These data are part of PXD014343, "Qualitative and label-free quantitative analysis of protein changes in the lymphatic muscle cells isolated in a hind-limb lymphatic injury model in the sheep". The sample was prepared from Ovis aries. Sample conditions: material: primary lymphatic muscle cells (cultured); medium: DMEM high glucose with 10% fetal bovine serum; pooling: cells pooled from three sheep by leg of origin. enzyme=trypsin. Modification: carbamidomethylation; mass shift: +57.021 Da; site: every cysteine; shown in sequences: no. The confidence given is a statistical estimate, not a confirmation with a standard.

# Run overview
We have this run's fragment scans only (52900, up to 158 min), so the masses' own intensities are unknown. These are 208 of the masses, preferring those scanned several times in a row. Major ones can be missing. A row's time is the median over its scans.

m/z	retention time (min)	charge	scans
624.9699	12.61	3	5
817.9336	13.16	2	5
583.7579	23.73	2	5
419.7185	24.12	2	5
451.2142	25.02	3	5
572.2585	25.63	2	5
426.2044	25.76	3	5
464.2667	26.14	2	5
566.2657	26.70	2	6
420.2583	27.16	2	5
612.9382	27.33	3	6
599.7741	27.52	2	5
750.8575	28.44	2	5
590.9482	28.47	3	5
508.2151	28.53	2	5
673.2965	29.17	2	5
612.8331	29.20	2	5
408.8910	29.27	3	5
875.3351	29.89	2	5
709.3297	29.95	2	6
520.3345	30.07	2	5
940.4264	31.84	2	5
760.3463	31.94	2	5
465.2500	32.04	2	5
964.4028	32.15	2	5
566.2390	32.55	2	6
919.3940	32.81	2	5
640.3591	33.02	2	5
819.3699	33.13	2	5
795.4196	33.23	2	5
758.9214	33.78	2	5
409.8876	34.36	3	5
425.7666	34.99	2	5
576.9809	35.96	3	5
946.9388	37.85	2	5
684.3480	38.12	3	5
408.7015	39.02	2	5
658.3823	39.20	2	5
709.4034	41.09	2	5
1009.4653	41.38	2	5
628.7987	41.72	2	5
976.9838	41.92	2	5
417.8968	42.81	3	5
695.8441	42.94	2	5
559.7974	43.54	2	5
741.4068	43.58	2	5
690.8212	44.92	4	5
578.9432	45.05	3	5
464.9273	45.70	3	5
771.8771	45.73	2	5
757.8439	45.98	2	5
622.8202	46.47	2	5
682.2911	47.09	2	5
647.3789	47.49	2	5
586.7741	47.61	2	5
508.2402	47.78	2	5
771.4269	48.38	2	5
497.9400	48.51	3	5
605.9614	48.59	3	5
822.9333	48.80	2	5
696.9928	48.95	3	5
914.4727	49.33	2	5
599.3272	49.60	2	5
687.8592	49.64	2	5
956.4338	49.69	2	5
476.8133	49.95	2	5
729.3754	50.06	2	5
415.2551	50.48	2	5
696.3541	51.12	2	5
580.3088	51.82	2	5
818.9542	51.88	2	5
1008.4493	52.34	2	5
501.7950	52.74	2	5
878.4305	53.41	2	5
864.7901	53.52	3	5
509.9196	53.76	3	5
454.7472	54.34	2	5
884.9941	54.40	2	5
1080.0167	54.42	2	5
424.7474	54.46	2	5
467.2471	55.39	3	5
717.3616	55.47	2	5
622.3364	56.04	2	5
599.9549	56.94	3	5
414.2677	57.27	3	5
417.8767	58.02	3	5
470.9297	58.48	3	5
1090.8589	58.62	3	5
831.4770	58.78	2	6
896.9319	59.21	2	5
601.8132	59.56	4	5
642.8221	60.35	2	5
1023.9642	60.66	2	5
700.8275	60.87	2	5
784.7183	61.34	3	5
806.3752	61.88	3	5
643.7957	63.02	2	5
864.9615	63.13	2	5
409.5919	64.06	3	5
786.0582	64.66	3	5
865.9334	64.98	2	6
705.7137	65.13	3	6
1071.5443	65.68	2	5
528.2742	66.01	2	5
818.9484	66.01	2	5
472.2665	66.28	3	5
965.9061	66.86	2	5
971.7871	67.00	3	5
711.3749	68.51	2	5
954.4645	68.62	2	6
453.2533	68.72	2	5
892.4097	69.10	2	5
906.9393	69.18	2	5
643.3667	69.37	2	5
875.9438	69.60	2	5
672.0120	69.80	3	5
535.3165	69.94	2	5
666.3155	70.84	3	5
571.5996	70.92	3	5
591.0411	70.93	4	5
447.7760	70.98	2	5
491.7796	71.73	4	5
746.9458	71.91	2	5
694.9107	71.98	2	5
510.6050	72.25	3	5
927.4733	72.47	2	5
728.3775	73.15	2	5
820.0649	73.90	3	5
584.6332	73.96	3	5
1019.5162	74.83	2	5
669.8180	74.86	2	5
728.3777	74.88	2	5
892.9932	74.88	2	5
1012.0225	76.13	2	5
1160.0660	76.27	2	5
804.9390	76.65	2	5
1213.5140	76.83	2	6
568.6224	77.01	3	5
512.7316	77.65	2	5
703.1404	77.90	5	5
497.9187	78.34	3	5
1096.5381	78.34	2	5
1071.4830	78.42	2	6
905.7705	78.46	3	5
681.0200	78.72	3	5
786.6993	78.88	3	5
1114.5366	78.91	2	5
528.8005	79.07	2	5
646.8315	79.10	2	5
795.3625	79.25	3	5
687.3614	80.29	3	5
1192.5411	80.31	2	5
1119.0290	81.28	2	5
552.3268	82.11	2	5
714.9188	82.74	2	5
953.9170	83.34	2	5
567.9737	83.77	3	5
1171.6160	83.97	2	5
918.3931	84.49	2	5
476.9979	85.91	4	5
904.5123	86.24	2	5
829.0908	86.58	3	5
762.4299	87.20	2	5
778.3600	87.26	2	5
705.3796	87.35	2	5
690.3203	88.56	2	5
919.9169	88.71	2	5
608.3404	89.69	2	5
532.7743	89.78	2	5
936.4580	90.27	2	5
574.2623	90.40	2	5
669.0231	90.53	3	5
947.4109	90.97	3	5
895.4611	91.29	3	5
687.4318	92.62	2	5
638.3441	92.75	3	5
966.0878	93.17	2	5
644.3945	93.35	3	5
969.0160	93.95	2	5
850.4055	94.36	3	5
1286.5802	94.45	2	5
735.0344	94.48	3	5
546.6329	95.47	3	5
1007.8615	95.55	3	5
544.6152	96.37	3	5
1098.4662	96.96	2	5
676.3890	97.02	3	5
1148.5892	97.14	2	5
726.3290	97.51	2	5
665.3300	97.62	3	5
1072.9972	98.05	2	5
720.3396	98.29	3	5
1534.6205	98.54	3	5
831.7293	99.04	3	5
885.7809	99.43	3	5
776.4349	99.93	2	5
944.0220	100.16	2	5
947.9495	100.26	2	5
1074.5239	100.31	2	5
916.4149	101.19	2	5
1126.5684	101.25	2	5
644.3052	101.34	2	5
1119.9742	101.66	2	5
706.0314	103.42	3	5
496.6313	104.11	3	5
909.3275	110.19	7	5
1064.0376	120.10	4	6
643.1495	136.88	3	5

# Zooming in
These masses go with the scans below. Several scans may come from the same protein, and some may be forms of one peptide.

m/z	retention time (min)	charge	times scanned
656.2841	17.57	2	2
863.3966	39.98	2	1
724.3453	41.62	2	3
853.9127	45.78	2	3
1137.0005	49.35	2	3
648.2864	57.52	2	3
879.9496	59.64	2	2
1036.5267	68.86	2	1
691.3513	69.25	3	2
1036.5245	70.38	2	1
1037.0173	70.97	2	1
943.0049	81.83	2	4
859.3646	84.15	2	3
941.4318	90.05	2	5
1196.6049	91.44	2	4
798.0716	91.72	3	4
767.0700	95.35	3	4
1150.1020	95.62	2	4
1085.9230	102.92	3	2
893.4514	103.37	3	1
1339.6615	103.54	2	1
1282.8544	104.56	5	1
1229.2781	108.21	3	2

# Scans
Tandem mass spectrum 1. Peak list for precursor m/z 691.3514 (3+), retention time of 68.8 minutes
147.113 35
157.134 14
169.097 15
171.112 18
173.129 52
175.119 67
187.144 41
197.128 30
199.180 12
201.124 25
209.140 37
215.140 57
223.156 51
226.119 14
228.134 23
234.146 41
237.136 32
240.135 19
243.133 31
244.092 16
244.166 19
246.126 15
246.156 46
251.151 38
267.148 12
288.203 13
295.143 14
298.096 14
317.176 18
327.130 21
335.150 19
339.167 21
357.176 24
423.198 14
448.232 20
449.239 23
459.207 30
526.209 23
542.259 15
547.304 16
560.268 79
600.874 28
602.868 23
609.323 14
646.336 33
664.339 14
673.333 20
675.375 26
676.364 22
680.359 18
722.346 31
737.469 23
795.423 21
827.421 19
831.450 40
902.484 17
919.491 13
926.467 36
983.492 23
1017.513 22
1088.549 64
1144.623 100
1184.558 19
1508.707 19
Possible sequences:
* ELVVSNNDIGEAGVQVLCR: strong
Fragment annotation: 175.119 y1, 335.150 y2, 448.232 y3, 547.304 y4, 831.450 y7, 902.484 y8, 1088.549 y10, 243.133 b2, 1508.707 b15-17, 215.140 a2

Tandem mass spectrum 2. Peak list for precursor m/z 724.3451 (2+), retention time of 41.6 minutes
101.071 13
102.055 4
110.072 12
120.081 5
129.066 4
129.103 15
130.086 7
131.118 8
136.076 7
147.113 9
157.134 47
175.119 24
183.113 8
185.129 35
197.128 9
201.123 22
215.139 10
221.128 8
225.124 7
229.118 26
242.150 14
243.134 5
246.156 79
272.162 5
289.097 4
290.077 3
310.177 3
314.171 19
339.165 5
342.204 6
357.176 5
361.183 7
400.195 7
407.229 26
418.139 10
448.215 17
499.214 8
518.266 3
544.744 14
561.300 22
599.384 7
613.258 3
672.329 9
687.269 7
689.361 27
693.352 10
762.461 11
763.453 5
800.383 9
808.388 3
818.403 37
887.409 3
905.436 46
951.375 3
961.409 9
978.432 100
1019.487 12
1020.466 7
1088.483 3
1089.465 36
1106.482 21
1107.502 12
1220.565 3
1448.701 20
Possible sequences:
* LDIQCEQLSDAR: very strong
Fragment annotation: 175.119 y1, 246.156 y2, 361.183 y3, 448.215 y4, 561.300 y5, 689.361 y6, 818.403 y7, 978.432 y8, 1106.482 y9, 229.118 b2, 342.204 b3, 672.329 y6-17, 800.383 y7-18, 961.409 y8-17, 1088.483 y9-18, 1089.465 y9-17, 544.744 y9-18^2, 201.123 a2, 242.150 internal-IQ, 289.097 internal-QC, 357.176 internal-DIQ, 418.139 internal-QCE, 101.071 imm. Q, 102.055 imm. E
Probable second peptide in the scan: AIEINPDSAQPYK [z=2] - 147.113 y1, 185.129 b2, 310.177 y2, 314.171 b3, 407.229 y3, 808.388 y7, 905.436 y8, 1019.487 y9

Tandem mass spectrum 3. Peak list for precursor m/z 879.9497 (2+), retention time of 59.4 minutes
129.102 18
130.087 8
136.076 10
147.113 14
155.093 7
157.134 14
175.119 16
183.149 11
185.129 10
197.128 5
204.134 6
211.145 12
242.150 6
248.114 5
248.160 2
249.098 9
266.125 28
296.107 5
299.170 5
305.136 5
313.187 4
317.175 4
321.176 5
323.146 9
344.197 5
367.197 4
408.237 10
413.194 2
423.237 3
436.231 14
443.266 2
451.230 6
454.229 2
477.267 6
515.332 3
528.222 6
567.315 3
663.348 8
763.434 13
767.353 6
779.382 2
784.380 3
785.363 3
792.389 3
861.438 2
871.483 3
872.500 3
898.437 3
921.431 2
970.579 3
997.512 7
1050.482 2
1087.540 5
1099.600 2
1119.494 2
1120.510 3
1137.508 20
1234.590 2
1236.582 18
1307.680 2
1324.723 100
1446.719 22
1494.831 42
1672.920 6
Possible sequences:
* ALQPIVSEEEWTQTK: very strong
Fragment annotation: 147.113 y1, 248.160 y2, 477.267 y4, 663.348 y5, 792.389 y6, 921.431 y7, 1050.482 y8, 1137.508 y9, 1236.582 y10, 1446.719 y12, 185.129 b2, 313.187 b3, 129.102 y1-18, 130.087 y1-17, 1119.494 y9-18, 779.382 y13-17^2, 157.134 a2
Probable second peptide in the scan: AGHFDKEIVPVFVSSK [z=2] - 266.125 b3, 321.176 y3, 413.194 b4, 528.222 b5, 567.315 y5, 763.434 y7, 785.363 b7, 898.437 b8, 997.512 b9, 1494.831 y13

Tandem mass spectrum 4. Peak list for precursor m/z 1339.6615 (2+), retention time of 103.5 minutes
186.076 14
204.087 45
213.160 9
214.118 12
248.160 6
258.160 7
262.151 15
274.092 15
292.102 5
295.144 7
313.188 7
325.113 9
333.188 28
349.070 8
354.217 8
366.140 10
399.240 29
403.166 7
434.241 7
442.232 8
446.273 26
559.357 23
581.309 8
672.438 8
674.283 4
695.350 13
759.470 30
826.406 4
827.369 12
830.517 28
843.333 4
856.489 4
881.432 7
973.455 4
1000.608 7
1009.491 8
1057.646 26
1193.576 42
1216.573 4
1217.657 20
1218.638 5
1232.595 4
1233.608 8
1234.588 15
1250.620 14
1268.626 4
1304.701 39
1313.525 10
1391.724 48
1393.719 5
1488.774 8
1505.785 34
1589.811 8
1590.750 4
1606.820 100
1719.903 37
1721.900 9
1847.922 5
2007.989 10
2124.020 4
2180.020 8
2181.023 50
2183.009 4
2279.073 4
Possible sequences:
* VLWVGDCELTNSSCGGLASLLLASR: very strong
Fragment annotation: 262.151 y2, 333.188 y3, 446.273 y4, 559.357 y5, 672.438 y6, 759.470 y7, 830.517 y8, 1000.608 y10, 1057.646 y11, 1217.657 y12, 1304.701 y13, 1391.724 y14, 1505.785 y15, 1606.820 y16, 1719.903 y17, 2124.020 y20, 2181.023 y21, 1233.608 y23^2, 213.160 b2, 399.240 b3, 1488.774 y15-17, 1589.811 y16-17, 403.166 internal-CEL

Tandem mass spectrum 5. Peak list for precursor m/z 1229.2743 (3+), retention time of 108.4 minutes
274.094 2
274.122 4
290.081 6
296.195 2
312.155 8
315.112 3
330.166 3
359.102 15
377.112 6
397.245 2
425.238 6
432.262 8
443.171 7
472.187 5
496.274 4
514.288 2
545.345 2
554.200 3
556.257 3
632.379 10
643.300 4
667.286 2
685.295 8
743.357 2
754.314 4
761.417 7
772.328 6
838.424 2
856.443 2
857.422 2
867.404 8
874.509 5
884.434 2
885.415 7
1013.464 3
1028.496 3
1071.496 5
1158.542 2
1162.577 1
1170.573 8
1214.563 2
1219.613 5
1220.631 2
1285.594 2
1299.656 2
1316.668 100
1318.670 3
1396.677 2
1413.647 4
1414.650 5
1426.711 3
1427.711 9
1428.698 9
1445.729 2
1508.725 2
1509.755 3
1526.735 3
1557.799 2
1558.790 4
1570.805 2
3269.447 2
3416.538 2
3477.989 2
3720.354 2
Possible sequences:
* ELSLAGN[Deamidated]GLGDEGAQLLCESLLQPGCQLESLWVK: strong
Fragment annotation: 432.262 y3, 545.345 y4, 632.379 y5, 761.417 y6, 874.509 y7, 1219.613 y10, 1316.668 y11, 1557.799 y13, 330.166 b3, 514.288 b5, 743.357 b8, 856.443 b9, 1028.496 b11, 1214.563 b13, 1285.594 b14, 1413.647 b15, 1526.735 b16, 1299.656 y11-17, 1426.711 y12-18, 1427.711 y12-17, 312.155 b3-18, 425.238 b4-18, 496.274 b5-18, 838.424 b9-18, 1508.725 b16-18, 274.122 internal-LC, 290.081 internal-CE, 315.112 internal-PGC, 359.102 internal-CES-18, 377.112 internal-CES, 443.171 internal-QPGC, 556.257 internal-PGCQL, 685.295 internal-PGCQLE, 1414.650 b15 iso1

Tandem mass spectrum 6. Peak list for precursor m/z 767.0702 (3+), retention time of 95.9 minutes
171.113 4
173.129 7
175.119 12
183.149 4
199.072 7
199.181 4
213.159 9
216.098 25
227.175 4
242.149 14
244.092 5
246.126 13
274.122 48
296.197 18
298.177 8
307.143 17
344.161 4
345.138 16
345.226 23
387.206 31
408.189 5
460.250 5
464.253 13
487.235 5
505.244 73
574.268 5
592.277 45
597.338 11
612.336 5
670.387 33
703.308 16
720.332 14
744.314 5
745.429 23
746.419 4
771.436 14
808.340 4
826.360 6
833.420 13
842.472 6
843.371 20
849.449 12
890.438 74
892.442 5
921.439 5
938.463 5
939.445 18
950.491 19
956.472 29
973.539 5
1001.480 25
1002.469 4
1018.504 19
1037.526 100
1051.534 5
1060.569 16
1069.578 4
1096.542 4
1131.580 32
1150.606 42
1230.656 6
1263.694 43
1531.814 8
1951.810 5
Possible sequences:
* TNELGDGGVLLVLQGLQSPTCK: very strong
Fragment annotation: 307.143 y2, 408.189 y3, 505.244 y4, 592.277 y5, 720.332 y6, 833.420 y7, 890.438 y8, 1018.504 y9, 1131.580 y10, 1230.656 y11, 216.098 b2, 345.138 b3, 744.314 b8, 843.371 b9, 956.472 b10, 487.235 y4-18, 574.268 y5-18, 703.308 y6-17, 1001.480 y9-17, 199.072 b2-17, 826.360 b9-17, 938.463 b10-18, 939.445 b10-17, 1051.534 b11-18, 1150.606 b12-18, 1263.694 b13-18, 171.113 internal-LG, 199.181 internal-LL-28, 213.159 internal-VL, 227.175 internal-LL, 242.149 internal-LQ, 244.092 internal-NE

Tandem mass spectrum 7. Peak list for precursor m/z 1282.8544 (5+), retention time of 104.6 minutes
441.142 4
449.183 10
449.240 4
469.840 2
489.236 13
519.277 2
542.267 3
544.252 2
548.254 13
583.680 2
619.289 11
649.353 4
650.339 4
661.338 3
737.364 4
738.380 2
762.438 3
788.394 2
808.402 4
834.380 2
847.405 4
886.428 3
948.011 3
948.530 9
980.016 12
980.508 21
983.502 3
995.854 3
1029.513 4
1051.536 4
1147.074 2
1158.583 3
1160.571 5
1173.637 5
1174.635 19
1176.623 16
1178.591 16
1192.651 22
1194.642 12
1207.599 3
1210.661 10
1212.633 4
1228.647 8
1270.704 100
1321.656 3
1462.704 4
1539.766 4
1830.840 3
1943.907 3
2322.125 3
Possible sequences: unassigned

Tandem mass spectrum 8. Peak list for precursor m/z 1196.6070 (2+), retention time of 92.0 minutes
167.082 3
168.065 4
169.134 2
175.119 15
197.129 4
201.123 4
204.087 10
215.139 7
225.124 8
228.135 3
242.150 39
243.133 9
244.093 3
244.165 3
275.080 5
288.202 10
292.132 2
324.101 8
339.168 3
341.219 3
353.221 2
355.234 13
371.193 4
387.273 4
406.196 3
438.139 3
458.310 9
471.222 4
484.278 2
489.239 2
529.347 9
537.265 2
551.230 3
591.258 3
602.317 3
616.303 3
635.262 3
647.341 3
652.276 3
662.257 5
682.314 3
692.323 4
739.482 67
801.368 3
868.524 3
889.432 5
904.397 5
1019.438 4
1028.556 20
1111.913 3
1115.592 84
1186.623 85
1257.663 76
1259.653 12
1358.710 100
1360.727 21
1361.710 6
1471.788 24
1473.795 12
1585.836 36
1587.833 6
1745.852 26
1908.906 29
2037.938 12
Possible sequences:
* LQLEYCNLTAASCEPLAAVLR: very strong
Fragment annotation: 175.119 y1, 288.202 y2, 387.273 y3, 458.310 y4, 529.347 y5, 739.482 y7, 868.524 y8, 1028.556 y9, 1115.592 y10, 1186.623 y11, 1257.663 y12, 1358.710 y13, 1471.788 y14, 1585.836 y15, 1745.852 y16, 1908.906 y17, 242.150 b2, 355.234 b3, 484.278 b4, 647.341 b5, 225.124 b2-17, 904.397 b7-17, 197.129 internal-LT-18, 215.139 internal-LT, 228.135 internal-NL, 243.133 internal-LE, 275.080 internal-CN, 324.101 internal-YC, 353.221 internal-PLAA, 371.193 internal-QLE, 406.196 internal-LEY, 551.230 internal-YCNL

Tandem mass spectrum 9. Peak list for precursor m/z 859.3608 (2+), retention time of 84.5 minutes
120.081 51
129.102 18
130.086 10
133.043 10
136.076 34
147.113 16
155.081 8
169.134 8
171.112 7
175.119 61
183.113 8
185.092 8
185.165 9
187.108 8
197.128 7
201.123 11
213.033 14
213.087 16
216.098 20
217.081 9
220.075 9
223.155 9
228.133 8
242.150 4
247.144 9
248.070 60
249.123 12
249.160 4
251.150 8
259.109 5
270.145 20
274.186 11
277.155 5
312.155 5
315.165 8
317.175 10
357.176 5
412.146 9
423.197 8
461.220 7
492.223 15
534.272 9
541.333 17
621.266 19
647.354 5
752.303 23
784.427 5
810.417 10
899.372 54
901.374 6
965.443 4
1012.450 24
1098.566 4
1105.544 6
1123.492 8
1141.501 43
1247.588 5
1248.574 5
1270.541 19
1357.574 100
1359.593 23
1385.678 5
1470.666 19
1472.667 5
Possible sequences:
* SCISEELFMEMADR: very strong
Fragment annotation: 175.119 y1, 492.223 y4, 621.266 y5, 752.303 y6, 899.372 y7, 1012.450 y8, 1141.501 y9, 1270.541 y10, 1470.666 y12, 248.070 b2, 1123.492 y9-18, 220.075 a2, 183.113 internal-IS-18, 201.123 internal-IS, 217.081 internal-SE, 120.081 imm. F, 133.043 imm. C(cam)

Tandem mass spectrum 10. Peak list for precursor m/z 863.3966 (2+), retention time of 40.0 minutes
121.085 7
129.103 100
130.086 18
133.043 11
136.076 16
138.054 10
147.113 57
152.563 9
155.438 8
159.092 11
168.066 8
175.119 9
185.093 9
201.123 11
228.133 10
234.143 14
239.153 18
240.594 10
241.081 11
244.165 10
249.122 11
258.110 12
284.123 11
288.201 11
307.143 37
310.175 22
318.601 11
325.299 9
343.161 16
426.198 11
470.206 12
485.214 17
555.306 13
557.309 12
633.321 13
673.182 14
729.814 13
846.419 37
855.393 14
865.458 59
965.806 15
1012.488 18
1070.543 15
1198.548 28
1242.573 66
Possible sequences: no confident match

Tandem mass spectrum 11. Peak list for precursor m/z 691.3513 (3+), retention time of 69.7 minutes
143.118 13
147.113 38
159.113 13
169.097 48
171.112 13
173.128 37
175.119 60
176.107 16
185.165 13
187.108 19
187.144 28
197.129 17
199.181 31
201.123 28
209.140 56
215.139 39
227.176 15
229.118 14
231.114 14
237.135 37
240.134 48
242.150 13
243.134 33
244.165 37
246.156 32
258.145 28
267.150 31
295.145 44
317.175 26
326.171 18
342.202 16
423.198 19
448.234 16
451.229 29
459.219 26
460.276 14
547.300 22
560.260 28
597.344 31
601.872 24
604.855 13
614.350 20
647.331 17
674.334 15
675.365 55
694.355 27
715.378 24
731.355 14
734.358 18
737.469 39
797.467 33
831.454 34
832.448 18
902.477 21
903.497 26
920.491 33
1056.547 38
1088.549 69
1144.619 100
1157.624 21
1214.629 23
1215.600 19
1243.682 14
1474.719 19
The same precursor as scan 1. Shared peaks include that scan's b2, y1, y3, y4, y7, y8 and y10.
Possible sequences:
* ELVVSNNDIGEAGVQVLCR: very strong
Fragment annotation: 175.119 y1, 448.234 y3, 547.300 y4, 675.365 y5, 831.454 y7, 902.477 y8, 1088.549 y10, 243.134 b2, 342.202 b3, 215.139 a2

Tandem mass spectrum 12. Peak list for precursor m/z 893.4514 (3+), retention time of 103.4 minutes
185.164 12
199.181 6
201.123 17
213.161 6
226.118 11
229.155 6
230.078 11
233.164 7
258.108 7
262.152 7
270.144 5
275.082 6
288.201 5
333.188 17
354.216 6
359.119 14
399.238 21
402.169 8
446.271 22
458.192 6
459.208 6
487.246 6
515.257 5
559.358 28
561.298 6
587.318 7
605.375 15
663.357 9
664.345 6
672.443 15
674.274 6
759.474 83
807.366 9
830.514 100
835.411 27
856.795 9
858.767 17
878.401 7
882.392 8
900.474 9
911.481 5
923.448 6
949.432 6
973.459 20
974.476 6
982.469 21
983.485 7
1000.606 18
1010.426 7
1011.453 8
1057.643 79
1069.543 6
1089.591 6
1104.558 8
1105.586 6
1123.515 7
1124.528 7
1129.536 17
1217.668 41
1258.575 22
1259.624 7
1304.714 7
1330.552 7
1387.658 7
The same neutral mass as scan 4, at another charge and at about the same time. The peaks in common include scan 4's y5, y6, y7, y8, y10, y11, y12 and y13.
Possible sequences:
* VLWVGDCELTNSSCGGLASLLLASR: very strong
Fragment annotation: 262.152 y2, 333.188 y3, 446.271 y4, 559.358 y5, 672.443 y6, 759.474 y7, 830.514 y8, 1000.606 y10, 1057.643 y11, 1217.668 y12, 1304.714 y13, 213.161 b2, 399.238 b3, 185.164 a2, 201.123 internal-SL, 275.082 internal-CGG

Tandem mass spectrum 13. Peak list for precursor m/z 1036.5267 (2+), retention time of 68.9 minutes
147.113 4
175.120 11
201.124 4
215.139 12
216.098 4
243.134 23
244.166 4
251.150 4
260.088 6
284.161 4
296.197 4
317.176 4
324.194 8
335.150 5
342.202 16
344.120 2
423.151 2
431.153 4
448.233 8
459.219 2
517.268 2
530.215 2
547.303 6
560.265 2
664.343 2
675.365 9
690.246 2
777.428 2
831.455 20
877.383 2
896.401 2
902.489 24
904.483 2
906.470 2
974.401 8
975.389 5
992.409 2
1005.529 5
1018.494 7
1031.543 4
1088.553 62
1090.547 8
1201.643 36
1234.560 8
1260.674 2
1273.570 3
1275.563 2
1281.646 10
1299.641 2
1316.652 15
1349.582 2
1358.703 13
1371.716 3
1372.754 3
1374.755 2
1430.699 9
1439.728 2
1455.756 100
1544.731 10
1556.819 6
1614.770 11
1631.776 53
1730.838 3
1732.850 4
The same neutral mass as scan 1, at another charge and at about the same time. The peaks in common include that scan's b2, y1, y2, y3, y4, y7, y8 and y10.
Possible sequences:
* ELVVSNNDIGEAGVQVLCR: very strong
Fragment annotation: 175.120 y1, 335.150 y2, 448.233 y3, 547.303 y4, 675.365 y5, 831.455 y7, 902.489 y8, 1031.543 y9, 1088.553 y10, 1201.643 y11, 1316.652 y12, 1430.699 y13, 1544.731 y14, 1631.776 y15, 1730.838 y16, 243.134 b2, 342.202 b3, 1299.641 y12-17, 1614.770 y15-17, 906.470 y17-18^2, 324.194 b3-18, 215.139 a2, 344.120 internal-NND, 431.153 internal-SNND
Probable second peptide in the scan: LSTSQTPPQQVELFNLDR [z=2] - 201.124 b2, 664.343 y5, 777.428 y6, 1358.703 y11, 1455.756 y12

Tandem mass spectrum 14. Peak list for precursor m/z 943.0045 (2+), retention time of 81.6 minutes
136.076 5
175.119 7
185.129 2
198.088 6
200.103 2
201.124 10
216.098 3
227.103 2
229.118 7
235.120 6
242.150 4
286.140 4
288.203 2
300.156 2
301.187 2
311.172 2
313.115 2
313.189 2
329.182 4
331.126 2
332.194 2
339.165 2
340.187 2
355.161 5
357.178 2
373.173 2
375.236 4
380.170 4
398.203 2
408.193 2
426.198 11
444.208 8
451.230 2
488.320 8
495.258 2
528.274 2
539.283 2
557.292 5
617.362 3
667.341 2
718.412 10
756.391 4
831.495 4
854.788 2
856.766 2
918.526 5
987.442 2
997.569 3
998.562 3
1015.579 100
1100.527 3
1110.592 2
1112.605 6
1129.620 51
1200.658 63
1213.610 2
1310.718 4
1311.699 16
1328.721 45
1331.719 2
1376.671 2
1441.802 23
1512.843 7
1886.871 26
Possible sequences:
* DIGSALQANPSLTELSLR: very strong
Fragment annotation: 175.119 y1, 288.203 y2, 375.236 y3, 488.320 y4, 617.362 y5, 718.412 y6, 831.495 y7, 918.526 y8, 1015.579 y9, 1129.620 y10, 1200.658 y11, 1328.721 y12, 1441.802 y13, 1512.843 y14, 229.118 b2, 286.140 b3, 373.173 b4, 444.208 b5, 557.292 b6, 756.391 b8, 997.569 y9-18, 1112.605 y10-17, 1310.718 y12-18, 1311.699 y12-17, 355.161 b4-18, 426.198 b5-18, 539.283 b6-18, 667.341 b7-18, 201.124 a2, 185.129 internal-AL, 198.088 internal-GSA-18, 200.103 internal-QA, 216.098 internal-GSA, 242.150 internal-LQ, 313.189 internal-ALQ, 329.182 internal-IGSA

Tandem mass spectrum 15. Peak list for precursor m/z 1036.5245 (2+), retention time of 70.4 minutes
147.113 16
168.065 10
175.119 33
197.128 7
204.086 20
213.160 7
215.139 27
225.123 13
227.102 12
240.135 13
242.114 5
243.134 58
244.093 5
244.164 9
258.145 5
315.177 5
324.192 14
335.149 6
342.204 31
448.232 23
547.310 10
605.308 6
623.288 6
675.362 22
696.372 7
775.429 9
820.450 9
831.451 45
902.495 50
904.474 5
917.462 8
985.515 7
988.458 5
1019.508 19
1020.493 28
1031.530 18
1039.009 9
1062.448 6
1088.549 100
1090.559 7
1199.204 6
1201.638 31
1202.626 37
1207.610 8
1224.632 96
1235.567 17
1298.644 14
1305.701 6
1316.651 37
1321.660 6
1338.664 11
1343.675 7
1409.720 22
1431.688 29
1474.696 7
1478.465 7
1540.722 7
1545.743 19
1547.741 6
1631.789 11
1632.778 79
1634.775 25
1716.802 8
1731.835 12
The same neutral mass as scan 1, in a different charge state, but 2 min later. Recurring here: scan 1's b2, y1, y2, y3, y4, y7, y8 and y10.
Possible sequences:
* ELVVSNNDIGEAGVQVLCR: very strong
Fragment annotation: 175.119 y1, 335.149 y2, 448.232 y3, 547.310 y4, 675.362 y5, 831.451 y7, 902.495 y8, 1031.530 y9, 1088.549 y10, 1201.638 y11, 1316.651 y12, 1631.789 y15, 243.134 b2, 342.204 b3, 1298.644 b13, 225.123 b2-18, 324.192 b3-18, 215.139 a2, 213.160 internal-LV

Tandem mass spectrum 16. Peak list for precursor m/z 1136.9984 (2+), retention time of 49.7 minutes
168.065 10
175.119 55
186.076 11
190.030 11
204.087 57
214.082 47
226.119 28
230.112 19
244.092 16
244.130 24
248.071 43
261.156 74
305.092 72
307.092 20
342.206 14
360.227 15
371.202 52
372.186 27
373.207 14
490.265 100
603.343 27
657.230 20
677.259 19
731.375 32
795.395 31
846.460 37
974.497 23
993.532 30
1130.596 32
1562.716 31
Possible sequences:
* SCGFTAACCQHFGSVLTQNK: strong
Fragment annotation: 261.156 y2, 490.265 y4, 603.343 y5, 846.460 y8, 993.532 y9, 1130.596 y10, 248.071 b2, 305.092 b3, 244.130 y2-17, 371.202 y3-18, 372.186 y3-17, 677.259 b7-18, 230.112 internal-TQ

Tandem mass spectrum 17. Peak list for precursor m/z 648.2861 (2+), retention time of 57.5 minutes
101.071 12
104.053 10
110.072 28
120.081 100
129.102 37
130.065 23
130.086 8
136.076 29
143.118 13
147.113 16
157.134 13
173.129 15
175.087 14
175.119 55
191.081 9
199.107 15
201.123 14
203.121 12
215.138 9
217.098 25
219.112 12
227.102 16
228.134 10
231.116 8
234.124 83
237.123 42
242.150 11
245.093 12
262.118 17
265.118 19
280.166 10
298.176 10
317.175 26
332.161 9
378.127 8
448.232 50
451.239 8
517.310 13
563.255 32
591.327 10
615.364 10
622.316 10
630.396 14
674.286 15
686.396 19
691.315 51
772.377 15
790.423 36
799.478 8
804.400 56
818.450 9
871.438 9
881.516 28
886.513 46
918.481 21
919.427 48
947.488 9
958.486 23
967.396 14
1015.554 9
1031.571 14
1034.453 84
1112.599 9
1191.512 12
Possible sequences:
* NFDDIQDSWR: very strong
Fragment annotation: 175.119 y1, 448.232 y3, 563.255 y4, 691.315 y5, 804.400 y6, 919.427 y7, 1034.453 y8, 262.118 b2, 674.286 y5-17, 245.093 b2-17, 234.124 a2, 242.150 internal-IQ, 378.127 internal-FDD, 101.071 imm. Q, 120.081 imm. F

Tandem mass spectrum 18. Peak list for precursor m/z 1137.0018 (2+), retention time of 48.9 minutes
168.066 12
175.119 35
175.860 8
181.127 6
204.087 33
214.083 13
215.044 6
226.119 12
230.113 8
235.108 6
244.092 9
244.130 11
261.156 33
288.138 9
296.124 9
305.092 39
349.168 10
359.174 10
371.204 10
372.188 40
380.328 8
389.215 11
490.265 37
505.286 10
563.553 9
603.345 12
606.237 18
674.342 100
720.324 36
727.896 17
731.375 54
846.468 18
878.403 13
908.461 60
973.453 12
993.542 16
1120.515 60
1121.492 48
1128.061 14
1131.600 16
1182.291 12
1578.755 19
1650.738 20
Same precursor as scan 16. Shared peaks include scan 16's b3, y2, y4, y5, y8 and y9.
Possible sequences:
* SCGFTAACCQHFGSVLTQNK: strong
Fragment annotation: 261.156 y2, 389.215 y3, 490.265 y4, 603.345 y5, 846.468 y8, 993.542 y9, 305.092 b3, 244.130 y2-17, 371.204 y3-18, 372.188 y3-17, 606.237 b6-18

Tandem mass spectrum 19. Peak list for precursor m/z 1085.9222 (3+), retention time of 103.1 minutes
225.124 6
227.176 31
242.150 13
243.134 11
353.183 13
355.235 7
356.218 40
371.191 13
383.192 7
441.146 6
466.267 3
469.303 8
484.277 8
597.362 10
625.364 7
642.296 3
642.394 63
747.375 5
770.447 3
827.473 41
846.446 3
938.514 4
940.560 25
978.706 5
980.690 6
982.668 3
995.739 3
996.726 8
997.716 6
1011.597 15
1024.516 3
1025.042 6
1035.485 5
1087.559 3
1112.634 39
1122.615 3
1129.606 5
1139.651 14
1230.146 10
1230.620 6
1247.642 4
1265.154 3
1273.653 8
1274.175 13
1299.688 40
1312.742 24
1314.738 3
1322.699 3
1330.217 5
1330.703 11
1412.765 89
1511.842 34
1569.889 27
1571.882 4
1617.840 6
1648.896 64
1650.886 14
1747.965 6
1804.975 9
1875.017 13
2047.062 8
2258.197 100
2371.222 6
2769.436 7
Possible sequences:
* LLELQLSSNPLGDAGVHVLCQALGQPGTVLR: very strong
Fragment annotation: 642.394 y6, 770.447 y7, 827.473 y8, 940.560 y9, 1011.597 y10, 1139.651 y11, 1299.688 y12, 1412.765 y13, 1511.842 y14, 1648.896 y15, 1747.965 y16, 1804.975 y17, 938.514 y18^2, 2258.197 y22, 1129.606 y22^2, 1230.146 y24^2, 1273.653 y25^2, 1330.217 y26^2, 227.176 b2, 356.218 b3, 469.303 b4, 597.362 b5, 625.364 y6-17, 1122.615 y11-17, 1265.154 y25-17^2, 2769.436 y27-18, 225.124 internal-LE-18, 242.150 internal-LQ, 243.134 internal-LE, 353.183 internal-ELQ-18, 355.235 internal-LQL, 371.191 internal-ELQ, 383.192 internal-PLGD, 484.277 internal-LELQ

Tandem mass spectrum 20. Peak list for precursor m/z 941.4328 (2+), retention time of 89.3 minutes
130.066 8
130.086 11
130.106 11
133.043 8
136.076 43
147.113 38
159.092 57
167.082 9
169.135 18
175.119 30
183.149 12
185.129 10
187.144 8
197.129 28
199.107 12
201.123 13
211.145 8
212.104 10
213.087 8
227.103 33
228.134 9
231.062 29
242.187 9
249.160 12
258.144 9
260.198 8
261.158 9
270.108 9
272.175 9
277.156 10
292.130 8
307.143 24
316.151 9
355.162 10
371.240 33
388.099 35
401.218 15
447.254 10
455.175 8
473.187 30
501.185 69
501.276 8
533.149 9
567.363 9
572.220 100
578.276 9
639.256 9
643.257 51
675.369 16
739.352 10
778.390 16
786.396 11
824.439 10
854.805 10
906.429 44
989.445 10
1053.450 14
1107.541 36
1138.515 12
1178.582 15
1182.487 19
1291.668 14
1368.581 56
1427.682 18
Possible sequences:
* TLWLWECDLSVSGCR: very strong
Fragment annotation: 175.119 y1, 578.276 y5, 778.390 y7, 1053.450 y9, 1182.487 y10, 1368.581 y11, 401.218 b3, 989.445 b7, 197.129 b2-18, 187.144 a2, 316.151 internal-DLS, 133.043 imm. C(cam), 159.092 imm. W

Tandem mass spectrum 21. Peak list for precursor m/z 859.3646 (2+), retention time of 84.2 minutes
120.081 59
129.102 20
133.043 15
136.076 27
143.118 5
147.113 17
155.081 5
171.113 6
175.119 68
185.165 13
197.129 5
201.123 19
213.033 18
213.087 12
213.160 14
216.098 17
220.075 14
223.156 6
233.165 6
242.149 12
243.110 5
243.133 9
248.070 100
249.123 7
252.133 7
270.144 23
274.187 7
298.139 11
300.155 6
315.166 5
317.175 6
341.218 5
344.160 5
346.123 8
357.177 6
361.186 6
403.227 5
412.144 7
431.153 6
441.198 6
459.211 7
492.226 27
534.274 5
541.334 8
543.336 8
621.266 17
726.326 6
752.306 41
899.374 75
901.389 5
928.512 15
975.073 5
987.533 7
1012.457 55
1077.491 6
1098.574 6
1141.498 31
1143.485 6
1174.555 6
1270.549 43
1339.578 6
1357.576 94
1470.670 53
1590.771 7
The same precursor as scan 9 and at about the same time. Recurring here: that scan's y4, y5, y6, y7, y8, y9, y10 and y12.
Possible sequences:
* SCISEELFMEMADR: very strong
Fragment annotation: 175.119 y1, 361.186 y3, 492.226 y4, 621.266 y5, 752.306 y6, 899.374 y7, 1012.457 y8, 1141.498 y9, 1270.549 y10, 1357.576 y11, 1470.670 y12, 248.070 b2, 344.160 y3-17, 1339.578 y11-18, 220.075 a2, 201.123 internal-IS, 243.133 internal-EL, 346.123 internal-SEE, 459.211 internal-ISEE, 120.081 imm. F, 133.043 imm. C(cam)

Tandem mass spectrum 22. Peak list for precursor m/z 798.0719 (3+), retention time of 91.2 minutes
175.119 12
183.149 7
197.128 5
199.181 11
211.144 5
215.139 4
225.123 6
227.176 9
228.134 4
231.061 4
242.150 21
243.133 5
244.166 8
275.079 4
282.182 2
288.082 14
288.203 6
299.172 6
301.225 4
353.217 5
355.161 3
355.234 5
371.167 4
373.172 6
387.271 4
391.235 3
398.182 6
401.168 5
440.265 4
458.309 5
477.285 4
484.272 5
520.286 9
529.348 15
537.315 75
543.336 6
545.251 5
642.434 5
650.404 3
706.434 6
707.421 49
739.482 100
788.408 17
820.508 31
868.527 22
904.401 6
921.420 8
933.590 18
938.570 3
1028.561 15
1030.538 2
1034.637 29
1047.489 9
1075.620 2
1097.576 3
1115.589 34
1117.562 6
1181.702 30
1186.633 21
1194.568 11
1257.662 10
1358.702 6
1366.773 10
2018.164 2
The same neutral mass as scan 8, in a different charge state. The peaks in common include that scan's y5, y7, y8, y9, y10, y11, y12 and y13.
Possible sequences:
* LQLEYCNLTAASCEPLAAVLR: very strong
Fragment annotation: 175.119 y1, 288.203 y2, 387.271 y3, 458.309 y4, 529.348 y5, 642.434 y6, 739.482 y7, 868.527 y8, 1028.561 y9, 1115.589 y10, 1186.633 y11, 1257.662 y12, 1358.702 y13, 242.150 b2, 355.234 b3, 484.272 b4, 921.420 b7, 1097.576 y10-18, 225.123 b2-17, 183.149 internal-PL-28, 197.128 internal-LT-18, 211.144 internal-PL, 215.139 internal-LT, 228.134 internal-NL, 243.133 internal-LE, 275.079 internal-CN, 282.182 internal-PLA, 353.217 internal-PLAA
Probable second peptide in the scan: LLGQFTLIGIPPAPR [z=2] - 227.176 b2, 440.265 y4, 537.315 y5, 650.404 y6, 707.421 y7, 820.508 y8, 933.590 y9, 1034.637 y10, 1181.702 y11

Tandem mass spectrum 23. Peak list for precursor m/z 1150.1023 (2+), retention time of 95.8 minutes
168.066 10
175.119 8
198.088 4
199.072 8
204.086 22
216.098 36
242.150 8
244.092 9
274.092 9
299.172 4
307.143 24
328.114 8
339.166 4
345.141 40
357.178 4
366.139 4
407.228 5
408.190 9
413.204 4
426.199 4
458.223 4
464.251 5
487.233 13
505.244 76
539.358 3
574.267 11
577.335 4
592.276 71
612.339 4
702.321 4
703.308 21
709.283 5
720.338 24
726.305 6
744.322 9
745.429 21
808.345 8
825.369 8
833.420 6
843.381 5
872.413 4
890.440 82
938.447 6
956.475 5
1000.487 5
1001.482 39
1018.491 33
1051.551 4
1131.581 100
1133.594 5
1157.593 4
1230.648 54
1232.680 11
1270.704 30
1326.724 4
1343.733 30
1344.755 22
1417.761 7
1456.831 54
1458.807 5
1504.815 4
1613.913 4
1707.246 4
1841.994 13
Same neutral mass as scan 6, at another charge and at about the same time. Shared peaks include scan 6's y4, y5, y6, y7, y8, y9, y10 and y11.
Possible sequences:
* TNELGDGGVLLVLQGLQSPTCK: very strong
Fragment annotation: 307.143 y2, 408.190 y3, 505.244 y4, 592.276 y5, 720.338 y6, 833.420 y7, 890.440 y8, 1018.491 y9, 1131.581 y10, 1230.648 y11, 1343.733 y12, 1456.831 y13, 1841.994 y18, 216.098 b2, 345.141 b3, 458.223 b4, 744.322 b8, 843.381 b9, 956.475 b10, 487.233 y4-18, 574.267 y5-18, 702.321 y6-18, 703.308 y6-17, 1000.487 y9-18, 1001.482 y9-17, 1326.724 y12-17, 198.088 b2-18, 199.072 b2-17, 328.114 b3-17, 726.305 b8-18, 825.369 b9-18, 938.447 b10-18, 1051.551 b11-18, 242.150 internal-LQ, 244.092 internal-NE, 299.172 internal-LQG, 339.166 internal-NEL-18, 357.178 internal-NEL

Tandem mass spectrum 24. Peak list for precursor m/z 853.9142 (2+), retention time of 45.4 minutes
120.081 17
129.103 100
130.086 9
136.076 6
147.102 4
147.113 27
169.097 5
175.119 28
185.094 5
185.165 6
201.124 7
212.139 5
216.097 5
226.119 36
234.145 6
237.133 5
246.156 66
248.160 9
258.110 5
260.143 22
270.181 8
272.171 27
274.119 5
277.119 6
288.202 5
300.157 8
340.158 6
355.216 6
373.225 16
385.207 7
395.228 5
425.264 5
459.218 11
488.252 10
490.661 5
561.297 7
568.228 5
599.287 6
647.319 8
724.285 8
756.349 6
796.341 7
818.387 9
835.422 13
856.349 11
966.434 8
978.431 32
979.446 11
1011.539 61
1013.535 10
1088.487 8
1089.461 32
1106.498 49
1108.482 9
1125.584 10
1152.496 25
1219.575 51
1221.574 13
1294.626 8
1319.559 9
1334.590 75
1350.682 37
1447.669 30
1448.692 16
Relative to scan 2, the neutral mass is about 259.14 Da heavier. The peaks in common include that scan's y1, y2, y5, y7, y8 and y9. Shifted by that mass: scan 2's b2 to 488.252 (b4 here).
Possible sequences:
* MKLDIQCEQLSDAR: very strong
Fragment annotation: 175.119 y1, 246.156 y2, 561.297 y5, 818.387 y7, 978.431 y8, 1106.498 y9, 1219.575 y10, 1334.590 y11, 1447.669 y12, 260.143 b2, 373.225 b3, 488.252 b4, 1088.487 y9-18, 1089.461 y9-17, 355.216 b3-18, 201.124 internal-LS, 258.110 internal-EQ

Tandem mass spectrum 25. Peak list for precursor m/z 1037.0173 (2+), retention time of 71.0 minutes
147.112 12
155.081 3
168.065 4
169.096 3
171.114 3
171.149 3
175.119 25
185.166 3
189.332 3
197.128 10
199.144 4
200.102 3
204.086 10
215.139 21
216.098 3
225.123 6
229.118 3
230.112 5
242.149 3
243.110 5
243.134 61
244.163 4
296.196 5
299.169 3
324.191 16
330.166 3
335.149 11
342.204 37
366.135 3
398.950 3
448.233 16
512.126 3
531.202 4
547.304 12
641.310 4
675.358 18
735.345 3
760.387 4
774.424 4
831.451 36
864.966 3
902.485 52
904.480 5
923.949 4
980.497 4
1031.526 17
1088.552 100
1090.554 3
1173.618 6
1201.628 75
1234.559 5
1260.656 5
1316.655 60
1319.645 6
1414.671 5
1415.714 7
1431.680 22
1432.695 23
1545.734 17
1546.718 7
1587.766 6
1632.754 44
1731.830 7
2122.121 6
Relative to scan 13, this peptide measures about 0.98 Da heavier. Shared peaks include scan 13's y4, y5, y7, y8, y9, y10, y11 and y12. Shifted by that mass: scan 13's y13 to 1431.680, y14 to 1545.734, y15 to 1632.754, y16 to 1731.830.
Possible sequences:
* ELVVSNN[Deamidated]DIGEAGVQVLCR: very strong
Fragment annotation: 175.119 y1, 335.149 y2, 448.233 y3, 547.304 y4, 675.358 y5, 774.424 y6, 831.451 y7, 902.485 y8, 1031.526 y9, 1088.552 y10, 1201.628 y11, 1316.655 y12, 1431.680 y13, 1545.734 y14, 1632.754 y15, 1731.830 y16, 243.134 b2, 342.204 b3, 1414.671 y13-17, 225.123 b2-18, 324.191 b3-18, 215.139 a2, 171.114 internal-IG, 171.149 internal-VV-28, 199.144 internal-VV, 229.118 internal-DI, 1432.695 y13 iso1

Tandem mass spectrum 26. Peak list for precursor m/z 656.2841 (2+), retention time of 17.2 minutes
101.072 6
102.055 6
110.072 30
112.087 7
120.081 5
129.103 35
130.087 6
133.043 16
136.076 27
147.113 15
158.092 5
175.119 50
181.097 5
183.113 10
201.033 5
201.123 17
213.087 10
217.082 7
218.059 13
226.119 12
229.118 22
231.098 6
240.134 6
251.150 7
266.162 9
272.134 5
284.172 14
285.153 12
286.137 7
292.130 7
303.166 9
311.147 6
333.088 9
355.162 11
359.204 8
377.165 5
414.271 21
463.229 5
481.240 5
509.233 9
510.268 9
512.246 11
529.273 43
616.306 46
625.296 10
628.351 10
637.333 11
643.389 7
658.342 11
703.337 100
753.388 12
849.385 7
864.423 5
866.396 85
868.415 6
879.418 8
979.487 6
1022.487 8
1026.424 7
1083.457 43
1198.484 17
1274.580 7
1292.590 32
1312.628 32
Possible sequences:
* LDGCYSSPQER: very strong
Fragment annotation: 175.119 y1, 529.273 y4, 616.306 y5, 703.337 y6, 866.396 y7, 1026.424 y8, 1083.457 y9, 1198.484 y10, 229.118 b2, 286.137 b3, 158.092 y1-17, 512.246 y4-17, 849.385 y7-17, 201.123 a2, 218.059 internal-GC, 226.119 internal-PQ, 333.088 internal-DGC, 355.162 internal-PQE, 101.072 imm. Q, 102.055 imm. E, 112.087 imm. R-17, 133.043 imm. C(cam), 136.076 imm. Y

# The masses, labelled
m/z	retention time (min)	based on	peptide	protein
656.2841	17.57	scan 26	LDGCYSSPQER	Alpha-galactosidase (A0A836D5R0)
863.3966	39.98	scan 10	unknown	-
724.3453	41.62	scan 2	LDIQCEQLSDAR	RNH1
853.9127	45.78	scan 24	MKLDIQCEQLSDAR	RNH1
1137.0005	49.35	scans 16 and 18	SCGFTAACCQHFGSVLTQNK	RNH1
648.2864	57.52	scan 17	NFDDIQDSWR	Alpha-galactosidase (A0A836D5R0)
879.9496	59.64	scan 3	ALQPIVSEEEWTQTK	CRAT
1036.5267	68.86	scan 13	ELVVSNNDIGEAGVQVLCR	RNH1
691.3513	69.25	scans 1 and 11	ELVVSNNDIGEAGVQVLCR	RNH1
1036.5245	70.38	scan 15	ELVVSNNDIGEAGVQVLCR	RNH1
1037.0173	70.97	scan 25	ELVVSNN[Deamidated]DIGEAGVQVLCR	RNH1
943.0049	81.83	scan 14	DIGSALQANPSLTELSLR	RNH1
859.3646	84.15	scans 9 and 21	SCISEELFMEMADR	Alpha-galactosidase (A0A836D5R0)
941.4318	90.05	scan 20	TLWLWECDLSVSGCR	RNH1
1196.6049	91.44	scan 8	LQLEYCNLTAASCEPLAAVLR	RNH1
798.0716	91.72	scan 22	LQLEYCNLTAASCEPLAAVLR	RNH1
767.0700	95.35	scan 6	TNELGDGGVLLVLQGLQSPTCK	RNH1
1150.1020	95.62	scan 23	TNELGDGGVLLVLQGLQSPTCK	RNH1
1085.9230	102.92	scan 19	LLELQLSSNPLGDAGVHVLCQALGQPGTVLR	RNH1
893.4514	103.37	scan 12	VLWVGDCELTNSSCGGLASLLLASR	RNH1
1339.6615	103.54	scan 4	VLWVGDCELTNSSCGGLASLLLASR	RNH1
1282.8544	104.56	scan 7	unknown	-
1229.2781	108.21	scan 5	ELSLAGN[Deamidated]GLGDEGAQLLCESLLQPGCQLESLWVK	RNH1

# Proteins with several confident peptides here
- Scans 1, 2, 4, 5, 6, 8, 11, 12, 13, 14, 15, 16, 18, 19, 20, 22, 23, 24 and 25: 11 peptides of Ribonuclease/angiogenin inhibitor 1 (RNH1, A0AC11CXZ0). These scans cover residues 60-73, 101-140, 201-221, 228-246, 314-328, 342-395 and 397-452 of its 515 residues.
- Scans 9, 17, 21 and 26: 3 peptides of Alpha-galactosidase (JEQ12_015193, A0A836D5R0). These scans cover residues 160-173, 267-277 and 326-335 of its 523 residues.